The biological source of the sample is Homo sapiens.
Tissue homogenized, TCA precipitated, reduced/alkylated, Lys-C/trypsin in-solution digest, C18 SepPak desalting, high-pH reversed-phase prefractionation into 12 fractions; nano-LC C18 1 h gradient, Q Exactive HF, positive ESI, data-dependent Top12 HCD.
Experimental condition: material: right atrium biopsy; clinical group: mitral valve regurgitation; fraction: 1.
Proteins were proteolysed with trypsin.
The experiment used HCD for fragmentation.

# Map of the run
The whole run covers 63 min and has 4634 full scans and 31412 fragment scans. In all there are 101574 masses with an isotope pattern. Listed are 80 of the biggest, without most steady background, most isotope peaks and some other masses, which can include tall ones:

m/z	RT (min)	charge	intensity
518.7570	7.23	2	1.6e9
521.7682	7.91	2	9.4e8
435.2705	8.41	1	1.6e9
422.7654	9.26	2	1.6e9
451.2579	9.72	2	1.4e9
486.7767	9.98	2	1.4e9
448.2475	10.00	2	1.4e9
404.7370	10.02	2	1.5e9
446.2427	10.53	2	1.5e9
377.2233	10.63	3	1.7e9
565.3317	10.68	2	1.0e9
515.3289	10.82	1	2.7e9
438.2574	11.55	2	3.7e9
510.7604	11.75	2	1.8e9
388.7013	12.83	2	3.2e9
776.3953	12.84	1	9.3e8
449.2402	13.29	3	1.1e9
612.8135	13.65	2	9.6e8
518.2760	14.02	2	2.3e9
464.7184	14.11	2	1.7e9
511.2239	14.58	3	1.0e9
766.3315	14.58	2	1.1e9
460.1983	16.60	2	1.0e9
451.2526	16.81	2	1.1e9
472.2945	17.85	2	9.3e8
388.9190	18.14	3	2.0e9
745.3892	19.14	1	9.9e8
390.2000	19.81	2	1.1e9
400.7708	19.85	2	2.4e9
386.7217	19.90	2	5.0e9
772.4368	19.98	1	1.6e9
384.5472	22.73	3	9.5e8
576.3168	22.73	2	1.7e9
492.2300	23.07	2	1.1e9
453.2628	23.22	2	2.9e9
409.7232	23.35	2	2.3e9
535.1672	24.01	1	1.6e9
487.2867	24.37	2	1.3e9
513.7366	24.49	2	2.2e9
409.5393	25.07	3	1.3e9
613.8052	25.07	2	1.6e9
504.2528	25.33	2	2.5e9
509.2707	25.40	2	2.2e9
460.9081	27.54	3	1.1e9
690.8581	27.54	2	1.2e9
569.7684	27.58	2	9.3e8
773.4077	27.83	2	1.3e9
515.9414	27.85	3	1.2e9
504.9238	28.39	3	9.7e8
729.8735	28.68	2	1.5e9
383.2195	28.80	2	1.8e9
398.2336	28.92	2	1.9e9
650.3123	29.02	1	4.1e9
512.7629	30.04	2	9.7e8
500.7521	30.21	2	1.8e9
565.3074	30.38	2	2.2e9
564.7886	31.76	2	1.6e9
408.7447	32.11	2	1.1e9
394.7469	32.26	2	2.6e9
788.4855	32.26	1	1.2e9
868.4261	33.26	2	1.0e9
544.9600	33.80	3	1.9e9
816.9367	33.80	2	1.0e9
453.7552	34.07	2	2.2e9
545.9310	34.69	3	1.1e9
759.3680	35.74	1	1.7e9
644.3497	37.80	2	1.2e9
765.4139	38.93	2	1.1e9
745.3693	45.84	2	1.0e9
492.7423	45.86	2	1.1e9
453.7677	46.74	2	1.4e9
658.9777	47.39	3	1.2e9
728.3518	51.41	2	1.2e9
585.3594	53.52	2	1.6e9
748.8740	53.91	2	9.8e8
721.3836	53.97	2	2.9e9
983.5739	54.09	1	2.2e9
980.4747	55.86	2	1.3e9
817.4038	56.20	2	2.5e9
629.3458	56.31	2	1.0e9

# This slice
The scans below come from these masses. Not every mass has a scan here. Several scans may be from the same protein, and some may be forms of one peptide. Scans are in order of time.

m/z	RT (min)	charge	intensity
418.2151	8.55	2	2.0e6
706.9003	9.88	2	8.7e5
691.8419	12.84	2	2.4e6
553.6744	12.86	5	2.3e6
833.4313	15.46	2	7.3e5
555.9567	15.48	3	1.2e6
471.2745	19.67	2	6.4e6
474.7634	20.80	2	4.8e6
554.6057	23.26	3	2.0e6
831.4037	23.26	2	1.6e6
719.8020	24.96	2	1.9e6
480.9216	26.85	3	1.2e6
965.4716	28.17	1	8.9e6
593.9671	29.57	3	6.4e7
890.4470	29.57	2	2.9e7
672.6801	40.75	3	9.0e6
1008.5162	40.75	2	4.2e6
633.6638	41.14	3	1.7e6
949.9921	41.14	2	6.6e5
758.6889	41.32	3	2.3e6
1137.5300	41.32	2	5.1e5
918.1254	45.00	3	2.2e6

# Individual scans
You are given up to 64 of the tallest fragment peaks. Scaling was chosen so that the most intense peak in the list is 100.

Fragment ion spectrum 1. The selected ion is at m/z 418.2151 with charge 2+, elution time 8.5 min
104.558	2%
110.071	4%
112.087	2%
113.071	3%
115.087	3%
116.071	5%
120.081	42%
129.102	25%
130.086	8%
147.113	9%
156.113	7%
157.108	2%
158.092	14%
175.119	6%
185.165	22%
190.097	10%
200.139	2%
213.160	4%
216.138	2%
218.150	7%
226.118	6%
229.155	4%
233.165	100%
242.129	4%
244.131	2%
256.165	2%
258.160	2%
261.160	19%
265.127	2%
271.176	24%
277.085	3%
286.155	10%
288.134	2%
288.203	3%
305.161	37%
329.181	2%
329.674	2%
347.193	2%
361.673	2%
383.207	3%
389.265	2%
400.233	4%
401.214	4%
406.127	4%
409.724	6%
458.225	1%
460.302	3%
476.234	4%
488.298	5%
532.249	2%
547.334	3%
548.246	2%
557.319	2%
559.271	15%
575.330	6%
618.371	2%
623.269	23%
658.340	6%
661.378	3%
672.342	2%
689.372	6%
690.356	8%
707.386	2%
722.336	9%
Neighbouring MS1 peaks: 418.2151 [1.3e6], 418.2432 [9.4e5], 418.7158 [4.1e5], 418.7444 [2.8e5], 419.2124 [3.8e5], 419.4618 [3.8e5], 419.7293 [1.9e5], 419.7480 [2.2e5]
Identified fragments: 129.10 is y1-H2O, 623.27 is y5, 185.17 is a2, 559.27 is y5-CH4SO, 147.11 is y1, 722.34 is y6, 130.09 is y1-NH3, 218.15 is y2, 658.34 is y6-CH4SO, 476.23 is y4, 213.16 is b2, 329.18 is y3-H2O, 361.67 is y6 2+, 347.19 is y3, 329.67 is y6-CH4SO 2+, 200.14 is y2-H2O, 458.23 is y4-H2O
ID: LVM[Oxidation]EEAK - secure, 99%
Source protein: Cardiomyopathy-associated protein 5 (CMYA5, Q8N3K9)

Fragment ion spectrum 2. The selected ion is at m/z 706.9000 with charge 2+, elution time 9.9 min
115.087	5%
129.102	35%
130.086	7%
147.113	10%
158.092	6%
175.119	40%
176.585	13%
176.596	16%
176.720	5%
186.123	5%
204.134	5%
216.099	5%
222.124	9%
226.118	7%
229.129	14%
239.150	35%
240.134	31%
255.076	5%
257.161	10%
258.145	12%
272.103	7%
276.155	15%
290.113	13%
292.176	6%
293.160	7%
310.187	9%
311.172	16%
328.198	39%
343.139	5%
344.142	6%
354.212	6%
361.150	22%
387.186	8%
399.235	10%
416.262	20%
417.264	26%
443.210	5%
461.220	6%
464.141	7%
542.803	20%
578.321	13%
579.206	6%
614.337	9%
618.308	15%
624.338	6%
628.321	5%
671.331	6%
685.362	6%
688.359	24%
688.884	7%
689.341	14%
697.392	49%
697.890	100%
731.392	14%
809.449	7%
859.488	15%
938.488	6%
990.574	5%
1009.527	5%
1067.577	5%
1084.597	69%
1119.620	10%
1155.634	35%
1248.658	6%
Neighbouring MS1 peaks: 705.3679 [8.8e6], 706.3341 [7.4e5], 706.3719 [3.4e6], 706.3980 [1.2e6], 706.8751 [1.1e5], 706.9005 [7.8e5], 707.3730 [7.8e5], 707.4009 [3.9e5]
Identified fragments: 697.89 is precursor-NH3 2+, 1084.60 is y9, 697.39 is precursor-H2O 2+, 328.20 is b3, 239.15 is b2-H2O, 1155.63 is y10, 129.10 is y1-H2O, 240.13 is b2-NH3, 542.80 is y9 2+, 311.17 is b3-NH3, 859.49 is y7, 276.16 is y2, 618.31 is y5, 731.39 is y6, 578.32 is y10 2+, 258.15 is y2-H2O, 147.11 is y1, 1119.62 is b10-NH3, 257.16 is b2, 310.19 is b3-H2O, 387.19 is y3-H2O, 226.12 is int. PQ, 130.09 is y1-NH3, 624.34 is b11-H2O 2+, 354.21 is int. PQK, 1248.66 is b11-NH3, 1067.58 is y9-NH3, 990.57 is b9-NH3
ID: QKAPQKLNVEEK selected as M+1 - secure, 99%
Source protein: Cardiomyopathy-associated protein 5 (CMYA5, Q8N3K9)

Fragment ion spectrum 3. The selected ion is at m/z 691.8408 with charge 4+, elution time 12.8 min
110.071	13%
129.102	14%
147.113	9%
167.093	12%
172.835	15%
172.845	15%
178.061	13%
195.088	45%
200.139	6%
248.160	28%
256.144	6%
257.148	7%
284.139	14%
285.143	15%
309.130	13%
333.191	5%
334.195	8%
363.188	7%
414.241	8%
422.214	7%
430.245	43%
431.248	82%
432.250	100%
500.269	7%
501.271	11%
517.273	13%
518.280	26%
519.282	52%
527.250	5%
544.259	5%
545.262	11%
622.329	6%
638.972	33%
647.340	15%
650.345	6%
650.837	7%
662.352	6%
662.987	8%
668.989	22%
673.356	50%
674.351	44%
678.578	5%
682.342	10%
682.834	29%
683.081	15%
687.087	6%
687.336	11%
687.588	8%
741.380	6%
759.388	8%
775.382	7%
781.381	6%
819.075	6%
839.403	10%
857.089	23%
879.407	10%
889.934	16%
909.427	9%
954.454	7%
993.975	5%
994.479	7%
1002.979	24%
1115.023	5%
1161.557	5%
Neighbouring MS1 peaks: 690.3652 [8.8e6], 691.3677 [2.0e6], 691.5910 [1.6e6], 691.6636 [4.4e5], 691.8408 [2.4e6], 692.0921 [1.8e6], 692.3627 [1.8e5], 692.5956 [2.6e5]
Identified fragments: 195.09 is b2, 248.16 is y2, 1002.98 is y18 2+, 857.09 is y23 3+, 668.99 is y18 3+, 889.93 is y16 2+, 129.10 is y1-H2O, 110.07 is immonium H, 309.13 is b3, 167.09 is a2, 687.34 is precursor-NH3 4+, 839.40 is y15 2+, 147.11 is y1, 759.39 is b7, 687.59 is precursor-NH3 4+ 13C, 363.19 is y3, 422.21 is b4, 775.38 is y14 2+, 994.48 is y18-H2O 2+ 13C, 954.45 is y17 2+, 622.33 is b6, 741.38 is b7-H2O, 687.09 is precursor-H2O 4+, 781.38 is y21 3+, 819.08 is y22 3+, 544.26 is b15 3+, 993.98 is y18-H2O 2+, 1115.02 is y20 2+
ID: GHNILSHPETQSQNSADRNVSKDTK selected as M+1 - secure, 99%
Source protein: Cardiomyopathy-associated protein 5 (CMYA5, Q8N3K9)

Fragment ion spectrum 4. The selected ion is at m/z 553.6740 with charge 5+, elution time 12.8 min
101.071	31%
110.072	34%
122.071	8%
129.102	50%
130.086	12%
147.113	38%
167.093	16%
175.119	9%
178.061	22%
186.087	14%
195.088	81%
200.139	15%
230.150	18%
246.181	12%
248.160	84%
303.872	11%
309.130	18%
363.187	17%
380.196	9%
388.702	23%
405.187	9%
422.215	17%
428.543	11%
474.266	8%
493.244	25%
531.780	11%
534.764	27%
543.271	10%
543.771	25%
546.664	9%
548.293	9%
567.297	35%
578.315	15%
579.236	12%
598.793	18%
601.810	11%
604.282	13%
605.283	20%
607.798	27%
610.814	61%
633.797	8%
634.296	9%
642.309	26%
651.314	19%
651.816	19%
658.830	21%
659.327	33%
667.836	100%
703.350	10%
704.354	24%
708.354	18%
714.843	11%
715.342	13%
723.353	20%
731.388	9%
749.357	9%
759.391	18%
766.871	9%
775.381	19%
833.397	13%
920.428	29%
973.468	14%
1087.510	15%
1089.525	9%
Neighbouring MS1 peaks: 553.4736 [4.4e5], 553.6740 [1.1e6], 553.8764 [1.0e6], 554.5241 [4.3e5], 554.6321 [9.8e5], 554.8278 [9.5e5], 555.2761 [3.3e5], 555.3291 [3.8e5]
Identified fragments: 667.84 is y12 2+, 248.16 is y2, 195.09 is b2, 610.81 is y11 2+, 129.10 is y1-H2O, 147.11 is y1, 567.30 is y10 2+, 110.07 is immonium H, 659.33 is y12-NH3 2+, 101.07 is immonium Q, 534.76 is b10-H2O 2+, 607.80 is b11 2+, 642.31 is b12-H2O 2+, 493.24 is b9 2+, 543.77 is b10 2+, 658.83 is y12-H2O 2+, 723.35 is y13-NH3 2+, 775.38 is y14 2+, 651.82 is b12 2+ 13C, 651.31 is b12 2+, 309.13 is b3, 598.79 is b11-H2O 2+, 759.39 is b7, 230.15 is y2-H2O, 363.19 is y3, 422.22 is b4, 167.09 is a2, 578.32 is y5, 715.34 is b13 2+, 130.09 is y1-NH3, 531.78 is y9 2+, 601.81 is y11-H2O 2+, 380.20 is b7 2+, 766.87 is y14-NH3 2+, 405.19 is b4-NH3, 474.27 is y8 2+
ID: GHNILSHPETQSQNSADRNVSKDTK selected as M+1 - secure, 99%
Source protein: Cardiomyopathy-associated protein 5 (CMYA5, Q8N3K9)

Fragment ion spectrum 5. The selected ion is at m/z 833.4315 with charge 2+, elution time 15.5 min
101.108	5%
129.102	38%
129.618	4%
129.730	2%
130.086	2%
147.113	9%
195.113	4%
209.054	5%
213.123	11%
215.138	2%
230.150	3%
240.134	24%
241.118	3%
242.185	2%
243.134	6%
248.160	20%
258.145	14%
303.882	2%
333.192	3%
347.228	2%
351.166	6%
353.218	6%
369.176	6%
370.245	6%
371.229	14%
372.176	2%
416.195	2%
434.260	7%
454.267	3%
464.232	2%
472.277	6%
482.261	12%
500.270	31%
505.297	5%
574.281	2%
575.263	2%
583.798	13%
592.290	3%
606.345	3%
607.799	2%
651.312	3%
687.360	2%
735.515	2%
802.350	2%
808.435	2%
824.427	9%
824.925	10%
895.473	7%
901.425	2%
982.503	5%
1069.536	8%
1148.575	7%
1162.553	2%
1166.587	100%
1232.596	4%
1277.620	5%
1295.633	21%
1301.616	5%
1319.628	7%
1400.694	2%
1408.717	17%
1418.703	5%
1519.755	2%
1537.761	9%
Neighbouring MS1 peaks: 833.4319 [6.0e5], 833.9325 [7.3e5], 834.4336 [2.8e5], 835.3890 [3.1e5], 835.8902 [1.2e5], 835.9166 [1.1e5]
Identified fragments: 1166.59 is y12, 129.10 is y1-H2O, 500.27 is b4, 240.13 is b2-H2O, 1295.63 is y13, 248.16 is y2, 1408.72 is y14, 371.23 is b3, 258.15 is b2, 583.80 is y12 2+, 482.26 is b4-H2O, 824.93 is precursor-H2O 2+ 13C, 147.11 is y1, 824.43 is precursor-H2O 2+, 1537.76 is y15, 1069.54 is y11, 434.26 is y4, 1148.58 is y12-H2O, 1319.63 is b13, 895.47 is y9, 243.13 is int. EI, 472.28 is a4, 353.22 is b3-H2O, 1301.62 is b13-H2O, 982.50 is y10, 1277.62 is y13-H2O, 1418.70 is b14, 505.30 is y5, 101.11 is a1, 1232.60 is b12, 606.35 is y6, 230.15 is a2, 651.31 is b13-H2O 2+, 241.12 is b2-NH3, 130.09 is y1-NH3, 607.80 is b12-H2O 2+, 215.14 is int. EI-CO, 347.23 is y3, 1400.69 is b14-H2O, 1519.76 is b15, 372.18 is int. EIE, 808.44 is y8
ID: KEIEPSSSTTTASVTK - secure, 99%
Source protein: Cardiomyopathy-associated protein 5 (CMYA5, Q8N3K9)

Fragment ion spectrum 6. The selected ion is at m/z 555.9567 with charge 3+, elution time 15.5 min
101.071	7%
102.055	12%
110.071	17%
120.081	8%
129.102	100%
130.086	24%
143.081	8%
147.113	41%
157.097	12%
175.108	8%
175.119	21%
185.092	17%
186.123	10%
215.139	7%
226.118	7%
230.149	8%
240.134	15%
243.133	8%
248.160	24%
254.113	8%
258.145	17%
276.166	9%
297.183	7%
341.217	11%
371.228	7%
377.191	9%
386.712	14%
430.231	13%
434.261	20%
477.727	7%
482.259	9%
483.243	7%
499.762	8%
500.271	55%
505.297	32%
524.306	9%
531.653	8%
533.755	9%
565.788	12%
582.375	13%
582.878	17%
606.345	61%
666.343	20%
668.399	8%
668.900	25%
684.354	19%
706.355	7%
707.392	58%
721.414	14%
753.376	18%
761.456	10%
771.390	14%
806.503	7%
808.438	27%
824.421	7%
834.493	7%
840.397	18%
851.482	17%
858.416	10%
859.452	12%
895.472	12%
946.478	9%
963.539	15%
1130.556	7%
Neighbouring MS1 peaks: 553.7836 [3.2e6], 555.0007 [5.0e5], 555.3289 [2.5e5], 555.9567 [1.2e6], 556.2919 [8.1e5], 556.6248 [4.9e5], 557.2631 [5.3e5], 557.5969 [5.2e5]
The same neutral mass as scan 5, at another charge and at about the same time. Recurring here: scan 5's b4, y1, y2, y4, y5, y6, y8 and y9.
Identified fragments: 129.10 is y1-H2O, 606.35 is y6, 707.39 is y7, 500.27 is b4, 147.11 is y1, 505.30 is y5, 808.44 is y8, 248.16 is y2, 130.09 is y1-NH3, 666.34 is b6-H2O, 434.26 is y4, 684.35 is b6, 753.38 is b7-H2O, 258.15 is b2, 185.09 is int. PS, 240.13 is b2-H2O, 771.39 is b7, 157.10 is int. PS-CO, 102.06 is immonium E, 895.47 is y9, 858.42 is b8, 482.26 is b4-H2O, 377.19 is b7-H2O 2+, 230.15 is a2, 243.13 is int. EI, 371.23 is b3, 215.14 is int. EI-CO, 483.24 is b4-NH3
ID: KEIEPSSSTTTASVTK - secure, 99%
Source protein: Cardiomyopathy-associated protein 5 (CMYA5, Q8N3K9)

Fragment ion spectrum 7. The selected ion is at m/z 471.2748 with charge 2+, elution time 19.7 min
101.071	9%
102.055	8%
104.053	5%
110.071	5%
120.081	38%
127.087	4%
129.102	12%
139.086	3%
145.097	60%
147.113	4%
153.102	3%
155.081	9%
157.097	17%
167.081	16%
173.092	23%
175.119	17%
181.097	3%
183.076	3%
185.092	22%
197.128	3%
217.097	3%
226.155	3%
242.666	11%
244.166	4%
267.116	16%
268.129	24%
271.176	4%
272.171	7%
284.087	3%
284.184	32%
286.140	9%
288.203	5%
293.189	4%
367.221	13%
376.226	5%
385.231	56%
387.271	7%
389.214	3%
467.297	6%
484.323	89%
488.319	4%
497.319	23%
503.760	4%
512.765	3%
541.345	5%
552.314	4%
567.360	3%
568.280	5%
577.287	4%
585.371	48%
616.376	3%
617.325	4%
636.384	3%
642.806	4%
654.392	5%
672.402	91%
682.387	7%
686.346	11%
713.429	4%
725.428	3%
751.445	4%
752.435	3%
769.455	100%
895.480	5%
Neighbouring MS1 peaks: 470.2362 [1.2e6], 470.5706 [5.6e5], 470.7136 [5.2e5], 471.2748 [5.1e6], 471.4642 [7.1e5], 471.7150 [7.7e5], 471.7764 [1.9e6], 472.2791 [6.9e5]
Identified fragments: 769.46 is y7, 672.40 is y6, 484.32 is y4, 145.10 is a2, 385.23 is y7 2+, 585.37 is y5, 284.18 is y5-H2O 2+, 268.13 is int. PST-H2O, 173.09 is b2, 185.09 is int. PS, 175.12 is y1, 157.10 is int. PS-CO, 167.08 is int. PS-H2O, 242.67 is y4 2+, 155.08 is b2-H2O, 286.14 is int. PST, 387.27 is y3, 467.30 is y4-NH3, 288.20 is y2, 654.39 is y6-H2O, 376.23 is y7-H2O 2+, 293.19 is y5 2+, 751.45 is y7-H2O, 271.18 is y2-NH3, 752.44 is y7-NH3, 197.13 is int. PV, 567.36 is y5-H2O
ID: TAPSTPVIR - secure, 99%
Source protein: Cardiomyopathy-associated protein 5 (CMYA5, Q8N3K9)

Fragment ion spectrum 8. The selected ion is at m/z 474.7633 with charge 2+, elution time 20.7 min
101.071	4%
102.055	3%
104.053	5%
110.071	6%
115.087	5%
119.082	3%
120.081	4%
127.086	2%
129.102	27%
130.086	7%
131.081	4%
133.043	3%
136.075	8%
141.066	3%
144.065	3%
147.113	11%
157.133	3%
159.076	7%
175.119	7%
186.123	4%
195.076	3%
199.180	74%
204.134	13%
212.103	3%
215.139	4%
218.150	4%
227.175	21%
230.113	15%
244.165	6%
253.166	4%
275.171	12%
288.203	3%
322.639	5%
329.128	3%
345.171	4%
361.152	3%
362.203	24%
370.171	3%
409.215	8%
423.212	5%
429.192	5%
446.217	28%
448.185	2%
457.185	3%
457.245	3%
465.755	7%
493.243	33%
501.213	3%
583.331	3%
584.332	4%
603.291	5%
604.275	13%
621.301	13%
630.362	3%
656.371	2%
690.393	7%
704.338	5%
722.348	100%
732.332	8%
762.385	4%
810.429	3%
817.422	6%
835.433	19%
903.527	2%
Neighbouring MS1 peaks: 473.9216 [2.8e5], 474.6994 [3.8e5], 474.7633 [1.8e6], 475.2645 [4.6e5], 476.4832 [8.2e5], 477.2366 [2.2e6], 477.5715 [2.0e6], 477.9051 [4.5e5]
Identified fragments: 722.35 is y7, 199.18 is a2, 493.24 is y5, 129.10 is y1-H2O, 362.20 is y4, 227.18 is b2, 835.43 is y8, 230.11 is int. TQ, 621.30 is y6, 604.28 is y6-NH3, 204.13 is y2, 275.17 is y3, 147.11 is y1, 409.22 is y8-H2O 2+, 159.08 is int. SA, 465.76 is precursor-H2O 2+, 130.09 is y1-NH3, 817.42 is y8-H2O, 603.29 is y6-H2O, 704.34 is y7-H2O, 104.05 is immonium M, 215.14 is int. LT, 186.12 is y2-H2O, 131.08 is int. SA-CO, 101.07 is immonium Q, 361.15 is int. TQM, 212.10 is int. TQ-H2O, 141.07 is int. SA-H2O, 448.19 is int. TQMS
ID: LLTQMSAGK - secure, 99%
Source protein: Trafficking protein particle complex subunit 6B (TRAPPC6B, Q86SZ2)

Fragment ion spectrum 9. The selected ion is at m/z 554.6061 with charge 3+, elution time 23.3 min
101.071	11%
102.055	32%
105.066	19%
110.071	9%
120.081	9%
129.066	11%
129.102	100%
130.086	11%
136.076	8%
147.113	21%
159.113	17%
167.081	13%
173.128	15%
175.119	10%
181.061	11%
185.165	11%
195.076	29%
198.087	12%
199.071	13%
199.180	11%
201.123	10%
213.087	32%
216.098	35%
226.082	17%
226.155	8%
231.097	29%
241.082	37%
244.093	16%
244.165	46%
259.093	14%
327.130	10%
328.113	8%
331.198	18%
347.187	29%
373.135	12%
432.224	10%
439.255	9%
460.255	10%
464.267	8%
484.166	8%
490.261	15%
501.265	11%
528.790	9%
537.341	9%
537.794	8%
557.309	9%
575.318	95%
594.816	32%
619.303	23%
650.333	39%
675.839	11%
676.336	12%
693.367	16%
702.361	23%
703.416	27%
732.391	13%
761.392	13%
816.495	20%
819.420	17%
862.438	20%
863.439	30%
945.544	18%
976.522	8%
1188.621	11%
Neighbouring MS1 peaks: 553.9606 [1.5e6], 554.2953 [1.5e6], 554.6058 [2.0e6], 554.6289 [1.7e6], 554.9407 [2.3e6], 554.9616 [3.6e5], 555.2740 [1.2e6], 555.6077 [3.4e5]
Identified fragments: 129.10 is y1-H2O, 575.32 is y5, 244.17 is y2, 650.33 is y11-NH3 2+, 241.08 is b2-H2O, 216.10 is int. SQ, 594.82 is y10 2+, 102.06 is a1, 231.10 is a2, 703.42 is y6, 702.36 is y12 2+, 147.11 is y1, 816.50 is y7, 331.20 is y3, 945.54 is y8, 226.08 is int. NE-H2O, 244.09 is int. NE, 259.09 is b2, 373.14 is int. NEE, 198.09 is int. SQ-H2O, 101.07 is immonium Q, 1188.62 is y10, 130.09 is y1-NH3, 460.26 is y4-H2O, 528.79 is y9-H2O 2+, 557.31 is y5-H2O, 120.08 is immonium F, 328.11 is b3-H2O, 537.79 is y9 2+, 464.27 is y8-H2O 2+, 226.16 is y2-H2O
ID: EESQNEEIKPFSPK - secure, 99%
Source protein: Cardiomyopathy-associated protein 5 (CMYA5, Q8N3K9)

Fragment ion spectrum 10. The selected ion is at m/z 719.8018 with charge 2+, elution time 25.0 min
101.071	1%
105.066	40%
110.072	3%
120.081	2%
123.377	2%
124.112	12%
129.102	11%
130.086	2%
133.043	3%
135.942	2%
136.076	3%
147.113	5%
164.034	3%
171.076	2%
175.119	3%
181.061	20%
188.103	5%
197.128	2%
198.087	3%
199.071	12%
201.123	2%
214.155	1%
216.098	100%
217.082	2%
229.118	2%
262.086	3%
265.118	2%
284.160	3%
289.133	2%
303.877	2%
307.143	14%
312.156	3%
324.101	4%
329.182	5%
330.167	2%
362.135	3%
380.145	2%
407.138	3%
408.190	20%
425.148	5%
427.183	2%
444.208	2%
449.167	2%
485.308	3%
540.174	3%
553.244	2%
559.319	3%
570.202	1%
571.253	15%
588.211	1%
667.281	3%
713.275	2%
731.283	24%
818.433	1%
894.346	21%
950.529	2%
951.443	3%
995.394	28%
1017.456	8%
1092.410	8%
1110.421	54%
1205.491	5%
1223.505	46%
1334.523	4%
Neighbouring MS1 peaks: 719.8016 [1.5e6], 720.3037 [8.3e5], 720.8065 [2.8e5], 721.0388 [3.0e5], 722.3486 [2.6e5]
Identified fragments: 216.10 is b2, 1110.42 is y8, 1223.51 is y9, 995.39 is y7, 731.28 is y5, 894.35 is y6, 408.19 is y3, 571.25 is y4, 307.14 is y2, 199.07 is b2-NH3, 129.10 is y1-H2O, 1092.41 is y8-H2O, 329.18 is b3, 425.15 is int. TYC[Carbamidomethyl], 188.10 is a2, 147.11 is y1, 1205.49 is y9-H2O, 324.10 is int. YC[Carbamidomethyl], 540.17 is int. DTYC[Carbamidomethyl], 136.08 is immonium Y, 312.16 is b3-NH3, 133.04 is immonium C(cam), 262.09 is int. TC[Carbamidomethyl], 407.14 is int. TYC[Carbamidomethyl]-H2O, 198.09 is b2-H2O, 667.28 is y10-H2O 2+, 362.14 is int. DTY-H2O, 130.09 is y1-NH3, 427.18 is b4-NH3, 201.12 is int. ID-CO, 444.21 is b4, 229.12 is int. ID, 330.17 is int. IDT, 553.24 is y4-H2O, 713.28 is y5-H2O, 265.12 is int. TY, 289.13 is y2-H2O, 217.08 is int. DT, 380.15 is int. DTY, 101.07 is immonium Q, 588.21 is int. TYC[Carbamidomethyl]Y
ID: SQIDTYC[Carbamidomethyl]YTC[Carbamidomethyl]K - secure, 99%
Source protein: Cardiomyopathy-associated protein 5 (CMYA5, Q8N3K9)

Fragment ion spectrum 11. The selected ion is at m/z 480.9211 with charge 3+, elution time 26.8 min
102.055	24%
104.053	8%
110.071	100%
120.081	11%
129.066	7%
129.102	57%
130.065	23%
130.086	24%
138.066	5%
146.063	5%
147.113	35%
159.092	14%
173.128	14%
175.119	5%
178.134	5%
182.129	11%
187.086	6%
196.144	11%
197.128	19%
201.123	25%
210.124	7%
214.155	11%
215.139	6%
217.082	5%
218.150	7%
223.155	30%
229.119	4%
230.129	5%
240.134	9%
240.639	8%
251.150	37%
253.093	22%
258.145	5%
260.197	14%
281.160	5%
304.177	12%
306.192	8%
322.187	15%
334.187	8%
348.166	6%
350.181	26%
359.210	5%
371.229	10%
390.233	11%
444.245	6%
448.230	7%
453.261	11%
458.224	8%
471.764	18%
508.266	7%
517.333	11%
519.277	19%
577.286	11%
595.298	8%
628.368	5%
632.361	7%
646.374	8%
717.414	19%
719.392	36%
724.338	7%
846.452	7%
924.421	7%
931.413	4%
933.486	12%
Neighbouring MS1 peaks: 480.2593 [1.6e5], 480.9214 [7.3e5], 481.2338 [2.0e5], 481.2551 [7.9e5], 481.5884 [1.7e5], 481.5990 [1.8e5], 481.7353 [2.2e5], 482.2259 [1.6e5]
Identified fragments: 110.07 is immonium H, 129.10 is y1-H2O, 251.15 is b2, 147.11 is y1, 223.16 is a2, 102.06 is immonium E, 130.09 is y1-NH3, 717.41 is y6, 322.19 is b3, 159.09 is immonium W, 260.20 is y2, 304.18 is b3-H2O, 933.49 is y8, 517.33 is y4, 577.29 is b5-H2O, 371.23 is y3-H2O, 240.13 is int. EK-H2O, 595.30 is b5, 458.22 is int. EAEK, 646.37 is y5, 846.45 is y7, 508.27 is b4, 724.34 is b6, 924.42 is b8, 258.15 is int. EK, 359.21 is y6 2+, 628.37 is y5-H2O, 217.08 is int. SE
ID: HLAWSEAEKEIK - secure, 99%
Source protein: Cardiomyopathy-associated protein 5 (CMYA5, Q8N3K9)

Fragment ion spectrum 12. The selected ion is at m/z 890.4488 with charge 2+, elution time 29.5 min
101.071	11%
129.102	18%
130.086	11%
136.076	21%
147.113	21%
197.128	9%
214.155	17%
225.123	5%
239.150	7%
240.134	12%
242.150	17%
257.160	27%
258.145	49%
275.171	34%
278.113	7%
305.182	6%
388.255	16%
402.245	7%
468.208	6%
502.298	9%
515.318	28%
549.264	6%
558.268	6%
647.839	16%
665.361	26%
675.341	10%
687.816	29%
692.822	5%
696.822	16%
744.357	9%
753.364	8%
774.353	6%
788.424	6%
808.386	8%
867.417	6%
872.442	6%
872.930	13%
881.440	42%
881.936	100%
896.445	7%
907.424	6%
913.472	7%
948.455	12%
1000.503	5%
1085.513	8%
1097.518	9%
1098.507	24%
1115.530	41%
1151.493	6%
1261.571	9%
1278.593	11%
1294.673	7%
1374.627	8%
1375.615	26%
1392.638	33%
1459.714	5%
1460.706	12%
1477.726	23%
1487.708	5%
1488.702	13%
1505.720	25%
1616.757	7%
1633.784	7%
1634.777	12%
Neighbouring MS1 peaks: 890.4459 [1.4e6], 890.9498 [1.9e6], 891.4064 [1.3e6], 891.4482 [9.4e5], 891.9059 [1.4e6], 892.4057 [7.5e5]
Identified fragments: 881.94 is precursor-NH3 2+, 258.15 is y2-NH3, 881.44 is precursor-H2O 2+, 1115.53 is b10, 275.17 is y2, 1392.64 is b12, 687.82 is b12-H2O 2+, 257.16 is y2-H2O, 665.36 is y5, 1375.62 is b12-NH3, 1505.72 is b13, 1098.51 is b10-NH3, 1477.73 is a13, 147.11 is y1, 136.08 is immonium Y, 129.10 is y1-H2O, 242.15 is b2, 214.16 is a2, 388.26 is y3, 647.84 is y11 2+, 696.82 is b12 2+, 1488.70 is b13-NH3, 1634.78 is b14 13C, 1278.59 is b11, 130.09 is y1-NH3, 101.07 is a1, 1261.57 is b11-NH3, 1097.52 is b10-H2O, 502.30 is y4, 744.36 is b13-H2O 2+, 1374.63 is b12-H2O, 808.39 is b14-H2O 2+, 753.36 is b13 2+, 1633.78 is b14, 278.11 is int. YN, 896.45 is b8-NH3, 1294.67 is y11, 913.47 is b8, 1616.76 is b14-NH3, 549.26 is b10-H2O 2+, 558.27 is b10 2+, 468.21 is b4-H2O, 867.42 is y7, 225.12 is b2-NH3, 1487.71 is b13-H2O, 1000.50 is b9
ID: QLEDGRTLSDYNIQK - secure, 99%
Source protein: Ubiquitin-ribosomal protein eS31 fusion protein (RPS27A, P62979) (or a close relative)

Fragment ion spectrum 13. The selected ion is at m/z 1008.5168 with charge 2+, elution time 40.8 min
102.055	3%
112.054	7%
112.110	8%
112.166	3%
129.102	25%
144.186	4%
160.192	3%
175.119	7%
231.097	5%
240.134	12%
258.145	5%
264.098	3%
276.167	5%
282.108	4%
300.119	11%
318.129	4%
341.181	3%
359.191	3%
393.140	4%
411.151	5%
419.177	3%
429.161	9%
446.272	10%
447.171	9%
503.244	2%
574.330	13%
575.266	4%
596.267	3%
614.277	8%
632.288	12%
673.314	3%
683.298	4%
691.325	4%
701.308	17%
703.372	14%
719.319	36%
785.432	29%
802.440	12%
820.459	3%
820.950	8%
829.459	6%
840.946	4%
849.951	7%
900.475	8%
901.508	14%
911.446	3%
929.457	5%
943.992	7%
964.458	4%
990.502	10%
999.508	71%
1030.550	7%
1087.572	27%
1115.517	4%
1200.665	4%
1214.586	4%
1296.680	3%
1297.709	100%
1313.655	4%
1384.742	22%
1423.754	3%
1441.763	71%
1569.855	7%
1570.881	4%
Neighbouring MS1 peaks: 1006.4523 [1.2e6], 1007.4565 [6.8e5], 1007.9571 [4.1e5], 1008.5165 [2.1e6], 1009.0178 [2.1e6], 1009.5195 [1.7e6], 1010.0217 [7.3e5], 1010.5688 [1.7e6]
Identified fragments: 1297.71 is y12, 1441.76 is y14, 999.51 is precursor-H2O 2+, 719.32 is b7, 785.43 is y15 2+, 1087.57 is y10, 1384.74 is y13, 701.31 is b7-H2O, 703.37 is y6, 901.51 is y8, 574.33 is y5, 632.29 is b6, 802.44 is y7, 240.13 is int. EK-H2O, 300.12 is b3-H2O, 446.27 is y4, 447.17 is b4, 429.16 is b4-H2O, 900.48 is y17 2+, 614.28 is b6-H2O, 175.12 is y1, 849.95 is y16 2+, 943.99 is y18 2+, 1030.55 is y9, 1569.86 is y15, 276.17 is y2, 929.46 is b9, 258.15 is int. EK, 231.10 is int. TE, 1200.67 is y11, 691.33 is a7, 1313.66 is b13, 575.27 is b5, 1115.52 is b11, 318.13 is b3, 840.95 is y16-H2O 2+, 1214.59 is b12, 341.18 is int. TEK-H2O, 1423.75 is y14-H2O, 419.18 is a4, 102.06 is a1, 359.19 is int. TEK, 911.45 is b9-H2O
ID: ESTEKGSPLGEVVEQGITR - secure, 99%
Source protein: Small ribosomal subunit protein mS29 (DAP3, P51398)

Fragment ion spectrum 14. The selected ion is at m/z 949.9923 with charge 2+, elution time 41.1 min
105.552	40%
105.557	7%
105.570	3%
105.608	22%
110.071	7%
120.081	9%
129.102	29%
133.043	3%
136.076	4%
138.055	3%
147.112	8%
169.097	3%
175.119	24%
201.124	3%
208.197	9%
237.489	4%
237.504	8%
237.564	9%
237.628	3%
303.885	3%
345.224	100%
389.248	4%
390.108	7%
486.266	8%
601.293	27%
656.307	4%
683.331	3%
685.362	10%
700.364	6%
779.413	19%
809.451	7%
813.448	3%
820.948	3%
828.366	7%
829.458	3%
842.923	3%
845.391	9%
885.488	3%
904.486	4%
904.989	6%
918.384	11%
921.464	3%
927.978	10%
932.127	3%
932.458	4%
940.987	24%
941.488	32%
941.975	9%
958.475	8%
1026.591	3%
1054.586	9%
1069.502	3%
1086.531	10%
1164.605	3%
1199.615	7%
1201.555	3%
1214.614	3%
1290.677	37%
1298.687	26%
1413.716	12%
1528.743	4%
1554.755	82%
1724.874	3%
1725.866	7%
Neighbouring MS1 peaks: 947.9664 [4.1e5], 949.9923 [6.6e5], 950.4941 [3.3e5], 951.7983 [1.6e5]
Identified fragments: 345.22 is y3, 1554.76 is b14, 941.49 is precursor-H2O 2+ 13C, 601.29 is b5, 1298.69 is y12, 940.99 is precursor-H2O 2+, 175.12 is y1, 1413.72 is y13, 685.36 is y7, 1086.53 is y10, 1054.59 is b9, 845.39 is y8, 486.27 is b4, 958.48 is y9, 1199.62 is y11, 828.37 is y8-NH3, 700.36 is b6, 1528.74 is y14, 842.92 is y15 2+, 683.33 is b6-NH3, 1724.87 is b16, 1214.61 is b10, 169.10 is int. PA, 1069.50 is y10-NH3, 133.04 is immonium C(cam), 1026.59 is a9, 813.45 is b7
ID: LTRDDVIQIC[Carbamidomethyl]GPADGIR - secure, 99%
Source protein: Alpha-globin transcription factor CP2 (TFCP2, Q12800)

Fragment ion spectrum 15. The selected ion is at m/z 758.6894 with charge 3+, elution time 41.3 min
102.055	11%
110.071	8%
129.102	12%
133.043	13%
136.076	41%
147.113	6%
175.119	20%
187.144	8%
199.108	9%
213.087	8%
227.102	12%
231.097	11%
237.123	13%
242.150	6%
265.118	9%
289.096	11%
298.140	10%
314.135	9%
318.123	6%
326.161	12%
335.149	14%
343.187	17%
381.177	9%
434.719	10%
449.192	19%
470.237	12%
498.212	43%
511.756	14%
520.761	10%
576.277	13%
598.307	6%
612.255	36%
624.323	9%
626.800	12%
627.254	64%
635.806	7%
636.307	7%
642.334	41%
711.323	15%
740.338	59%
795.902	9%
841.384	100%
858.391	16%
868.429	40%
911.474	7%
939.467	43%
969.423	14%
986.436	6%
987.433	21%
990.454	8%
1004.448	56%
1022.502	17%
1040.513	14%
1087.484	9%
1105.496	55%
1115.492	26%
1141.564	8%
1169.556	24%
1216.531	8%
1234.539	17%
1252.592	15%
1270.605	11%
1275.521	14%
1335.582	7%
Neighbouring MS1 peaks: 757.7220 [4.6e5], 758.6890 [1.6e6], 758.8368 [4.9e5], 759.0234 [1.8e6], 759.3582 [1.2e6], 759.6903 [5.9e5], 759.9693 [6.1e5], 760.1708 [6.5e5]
Identified fragments: 841.38 is y6, 627.25 is y4, 740.34 is y5, 1004.45 is y7, 1105.50 is y8, 939.47 is b8, 498.21 is y3, 136.08 is immonium Y, 642.33 is b5, 868.43 is b7, 1169.56 is b10, 175.12 is y1, 1022.50 is b9-H2O, 1234.54 is y9, 343.19 is b2, 1252.59 is b11-H2O, 335.15 is y2, 1040.51 is b9, 511.76 is b9-H2O 2+, 237.12 is int. TY-CO, 133.04 is immonium C(cam), 576.28 is b10-H2O 2+, 470.24 is b8 2+, 626.80 is b11-H2O 2+, 326.16 is b2-NH3, 227.10 is int. PE, 231.10 is int. TE, 102.06 is immonium E, 1270.61 is b11, 520.76 is b9 2+, 434.72 is b7 2+, 298.14 is int. PEA, 265.12 is int. TY, 199.11 is int. PT, 1087.48 is y8-H2O, 314.14 is y4 2+, 624.32 is b5-H2O, 213.09 is int. TE-H2O, 1141.56 is a10, 1216.53 is y9-H2O, 636.31 is b11 2+ 13C, 1335.58 is y10, 911.47 is a8, 635.81 is b11 2+, 318.12 is y2-NH3, 986.44 is y7-H2O
ID: WRPTTPEATETYTLEYC[Carbamidomethyl]R - secure, 99%
Source protein: Cardiomyopathy-associated protein 5 (CMYA5, Q8N3K9)

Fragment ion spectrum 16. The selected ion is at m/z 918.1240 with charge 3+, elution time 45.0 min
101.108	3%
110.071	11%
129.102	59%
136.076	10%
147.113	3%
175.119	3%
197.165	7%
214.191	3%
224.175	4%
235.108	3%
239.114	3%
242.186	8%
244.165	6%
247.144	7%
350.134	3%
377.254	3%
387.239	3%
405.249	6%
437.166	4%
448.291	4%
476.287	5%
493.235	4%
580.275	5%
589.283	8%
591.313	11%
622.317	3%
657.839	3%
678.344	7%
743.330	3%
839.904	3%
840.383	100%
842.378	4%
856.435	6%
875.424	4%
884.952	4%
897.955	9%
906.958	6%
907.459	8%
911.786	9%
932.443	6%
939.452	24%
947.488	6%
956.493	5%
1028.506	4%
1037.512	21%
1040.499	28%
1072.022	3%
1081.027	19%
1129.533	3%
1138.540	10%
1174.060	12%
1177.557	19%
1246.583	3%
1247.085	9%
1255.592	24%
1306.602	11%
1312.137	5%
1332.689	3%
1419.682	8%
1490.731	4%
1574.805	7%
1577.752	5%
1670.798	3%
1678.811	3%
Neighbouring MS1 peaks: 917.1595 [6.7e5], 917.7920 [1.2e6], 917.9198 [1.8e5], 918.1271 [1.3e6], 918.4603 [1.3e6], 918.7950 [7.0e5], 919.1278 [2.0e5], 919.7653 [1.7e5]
Identified fragments: 840.38 is y8, 1040.50 is y10, 939.45 is y9, 1255.59 is y24 2+, 1037.51 is y20 2+, 1177.56 is y11, 1081.03 is y21 2+, 1174.06 is y23 2+, 110.07 is immonium H, 591.31 is b5, 1306.60 is y12, 136.08 is immonium Y, 1138.54 is y22 2+, 911.79 is precursor-H2O 3+, 897.96 is b17-H2O 2+, 1247.09 is y24-NH3 2+, 242.19 is b2, 907.46 is b17 2+ 13C, 589.28 is y11 2+, 1419.68 is y13, 1574.81 is b15, 678.34 is b6, 856.44 is b16 2+, 947.49 is b18-H2O 2+, 906.96 is b17 2+, 405.25 is b3, 932.44 is y18 2+, 956.49 is b18 2+, 1577.75 is y15, 476.29 is b4, 580.28 is y11-H2O 2+, 1312.14 is y25 2+, 224.18 is b2-H2O, 437.17 is int. YADS, 1028.51 is y20-H2O 2+, 493.24 is y5, 1490.73 is y14, 448.29 is a4, 875.42 is y17 2+, 175.12 is y1, 1246.58 is y24-H2O 2+, 101.11 is a1, 1332.69 is b13, 743.33 is y7, 622.32 is b12-H2O 2+, 350.13 is int. YAD, 377.25 is a3, 1678.81 is y16, 1129.53 is y22-H2O 2+, 239.11 is int. HT, 1072.02 is y21-H2O 2+, 235.11 is int. YA, 839.90 is y16 2+, 214.19 is a2, 387.24 is b3-H2O, 657.84 is b13-H2O 2+
ID: KIYADSPLNATSALEHTVPSYSSSGR selected as M+1 - secure, 99%
Source protein: Cardiomyopathy-associated protein 5 (CMYA5, Q8N3K9)

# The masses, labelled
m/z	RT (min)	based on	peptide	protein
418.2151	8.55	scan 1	LVM[Oxidation]EEAK	CMYA5
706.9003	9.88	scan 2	QKAPQKLNVEEK selected as M+1	CMYA5
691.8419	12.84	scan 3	GHNILSHPETQSQNSADRNVSKDTK selected as M+1	CMYA5
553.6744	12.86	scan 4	GHNILSHPETQSQNSADRNVSKDTK selected as M+1	CMYA5
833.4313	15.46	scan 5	KEIEPSSSTTTASVTK	CMYA5
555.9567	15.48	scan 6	KEIEPSSSTTTASVTK	CMYA5
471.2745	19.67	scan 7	TAPSTPVIR	CMYA5
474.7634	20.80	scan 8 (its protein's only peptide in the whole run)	LLTQMSAGK	TRAPPC6B (rests on one peptide)
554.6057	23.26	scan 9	EESQNEEIKPFSPK	CMYA5
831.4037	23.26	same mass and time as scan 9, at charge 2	EESQNEEIKPFSPK	CMYA5
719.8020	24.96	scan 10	SQIDTYC[Carbamidomethyl]YTC[Carbamidomethyl]K	CMYA5
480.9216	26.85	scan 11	HLAWSEAEKEIK	CMYA5
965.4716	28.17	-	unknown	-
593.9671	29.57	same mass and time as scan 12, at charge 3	QLEDGRTLSDYNIQK	RPS27A (or a close relative)
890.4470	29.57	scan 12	QLEDGRTLSDYNIQK	RPS27A (or a close relative)
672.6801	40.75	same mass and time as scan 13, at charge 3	ESTEKGSPLGEVVEQGITR	DAP3
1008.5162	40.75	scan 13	ESTEKGSPLGEVVEQGITR	DAP3
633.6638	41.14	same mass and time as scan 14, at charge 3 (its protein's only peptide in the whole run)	LTRDDVIQIC[Carbamidomethyl]GPADGIR	TFCP2 (rests on one peptide)
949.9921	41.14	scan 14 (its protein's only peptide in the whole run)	LTRDDVIQIC[Carbamidomethyl]GPADGIR	TFCP2 (rests on one peptide)
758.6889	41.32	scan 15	WRPTTPEATETYTLEYC[Carbamidomethyl]R	CMYA5
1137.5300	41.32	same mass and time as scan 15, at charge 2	WRPTTPEATETYTLEYC[Carbamidomethyl]R	CMYA5
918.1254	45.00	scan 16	KIYADSPLNATSALEHTVPSYSSSGR selected as M+1	CMYA5

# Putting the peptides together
- Scans 1, 2, 3, 4, 5, 6, 7, 9, 10, 11, 15 and 16: 10 peptides of Cardiomyopathy-associated protein 5 (CMYA5, Q8N3K9). These scans cover residues 325-350, 1345-1360, 1433-1444, 1706-1719, 2327-2333, 3070-3081, 3121-3145, 3507-3517, 3802-3810 and 3825-3842 of its 4069 residues.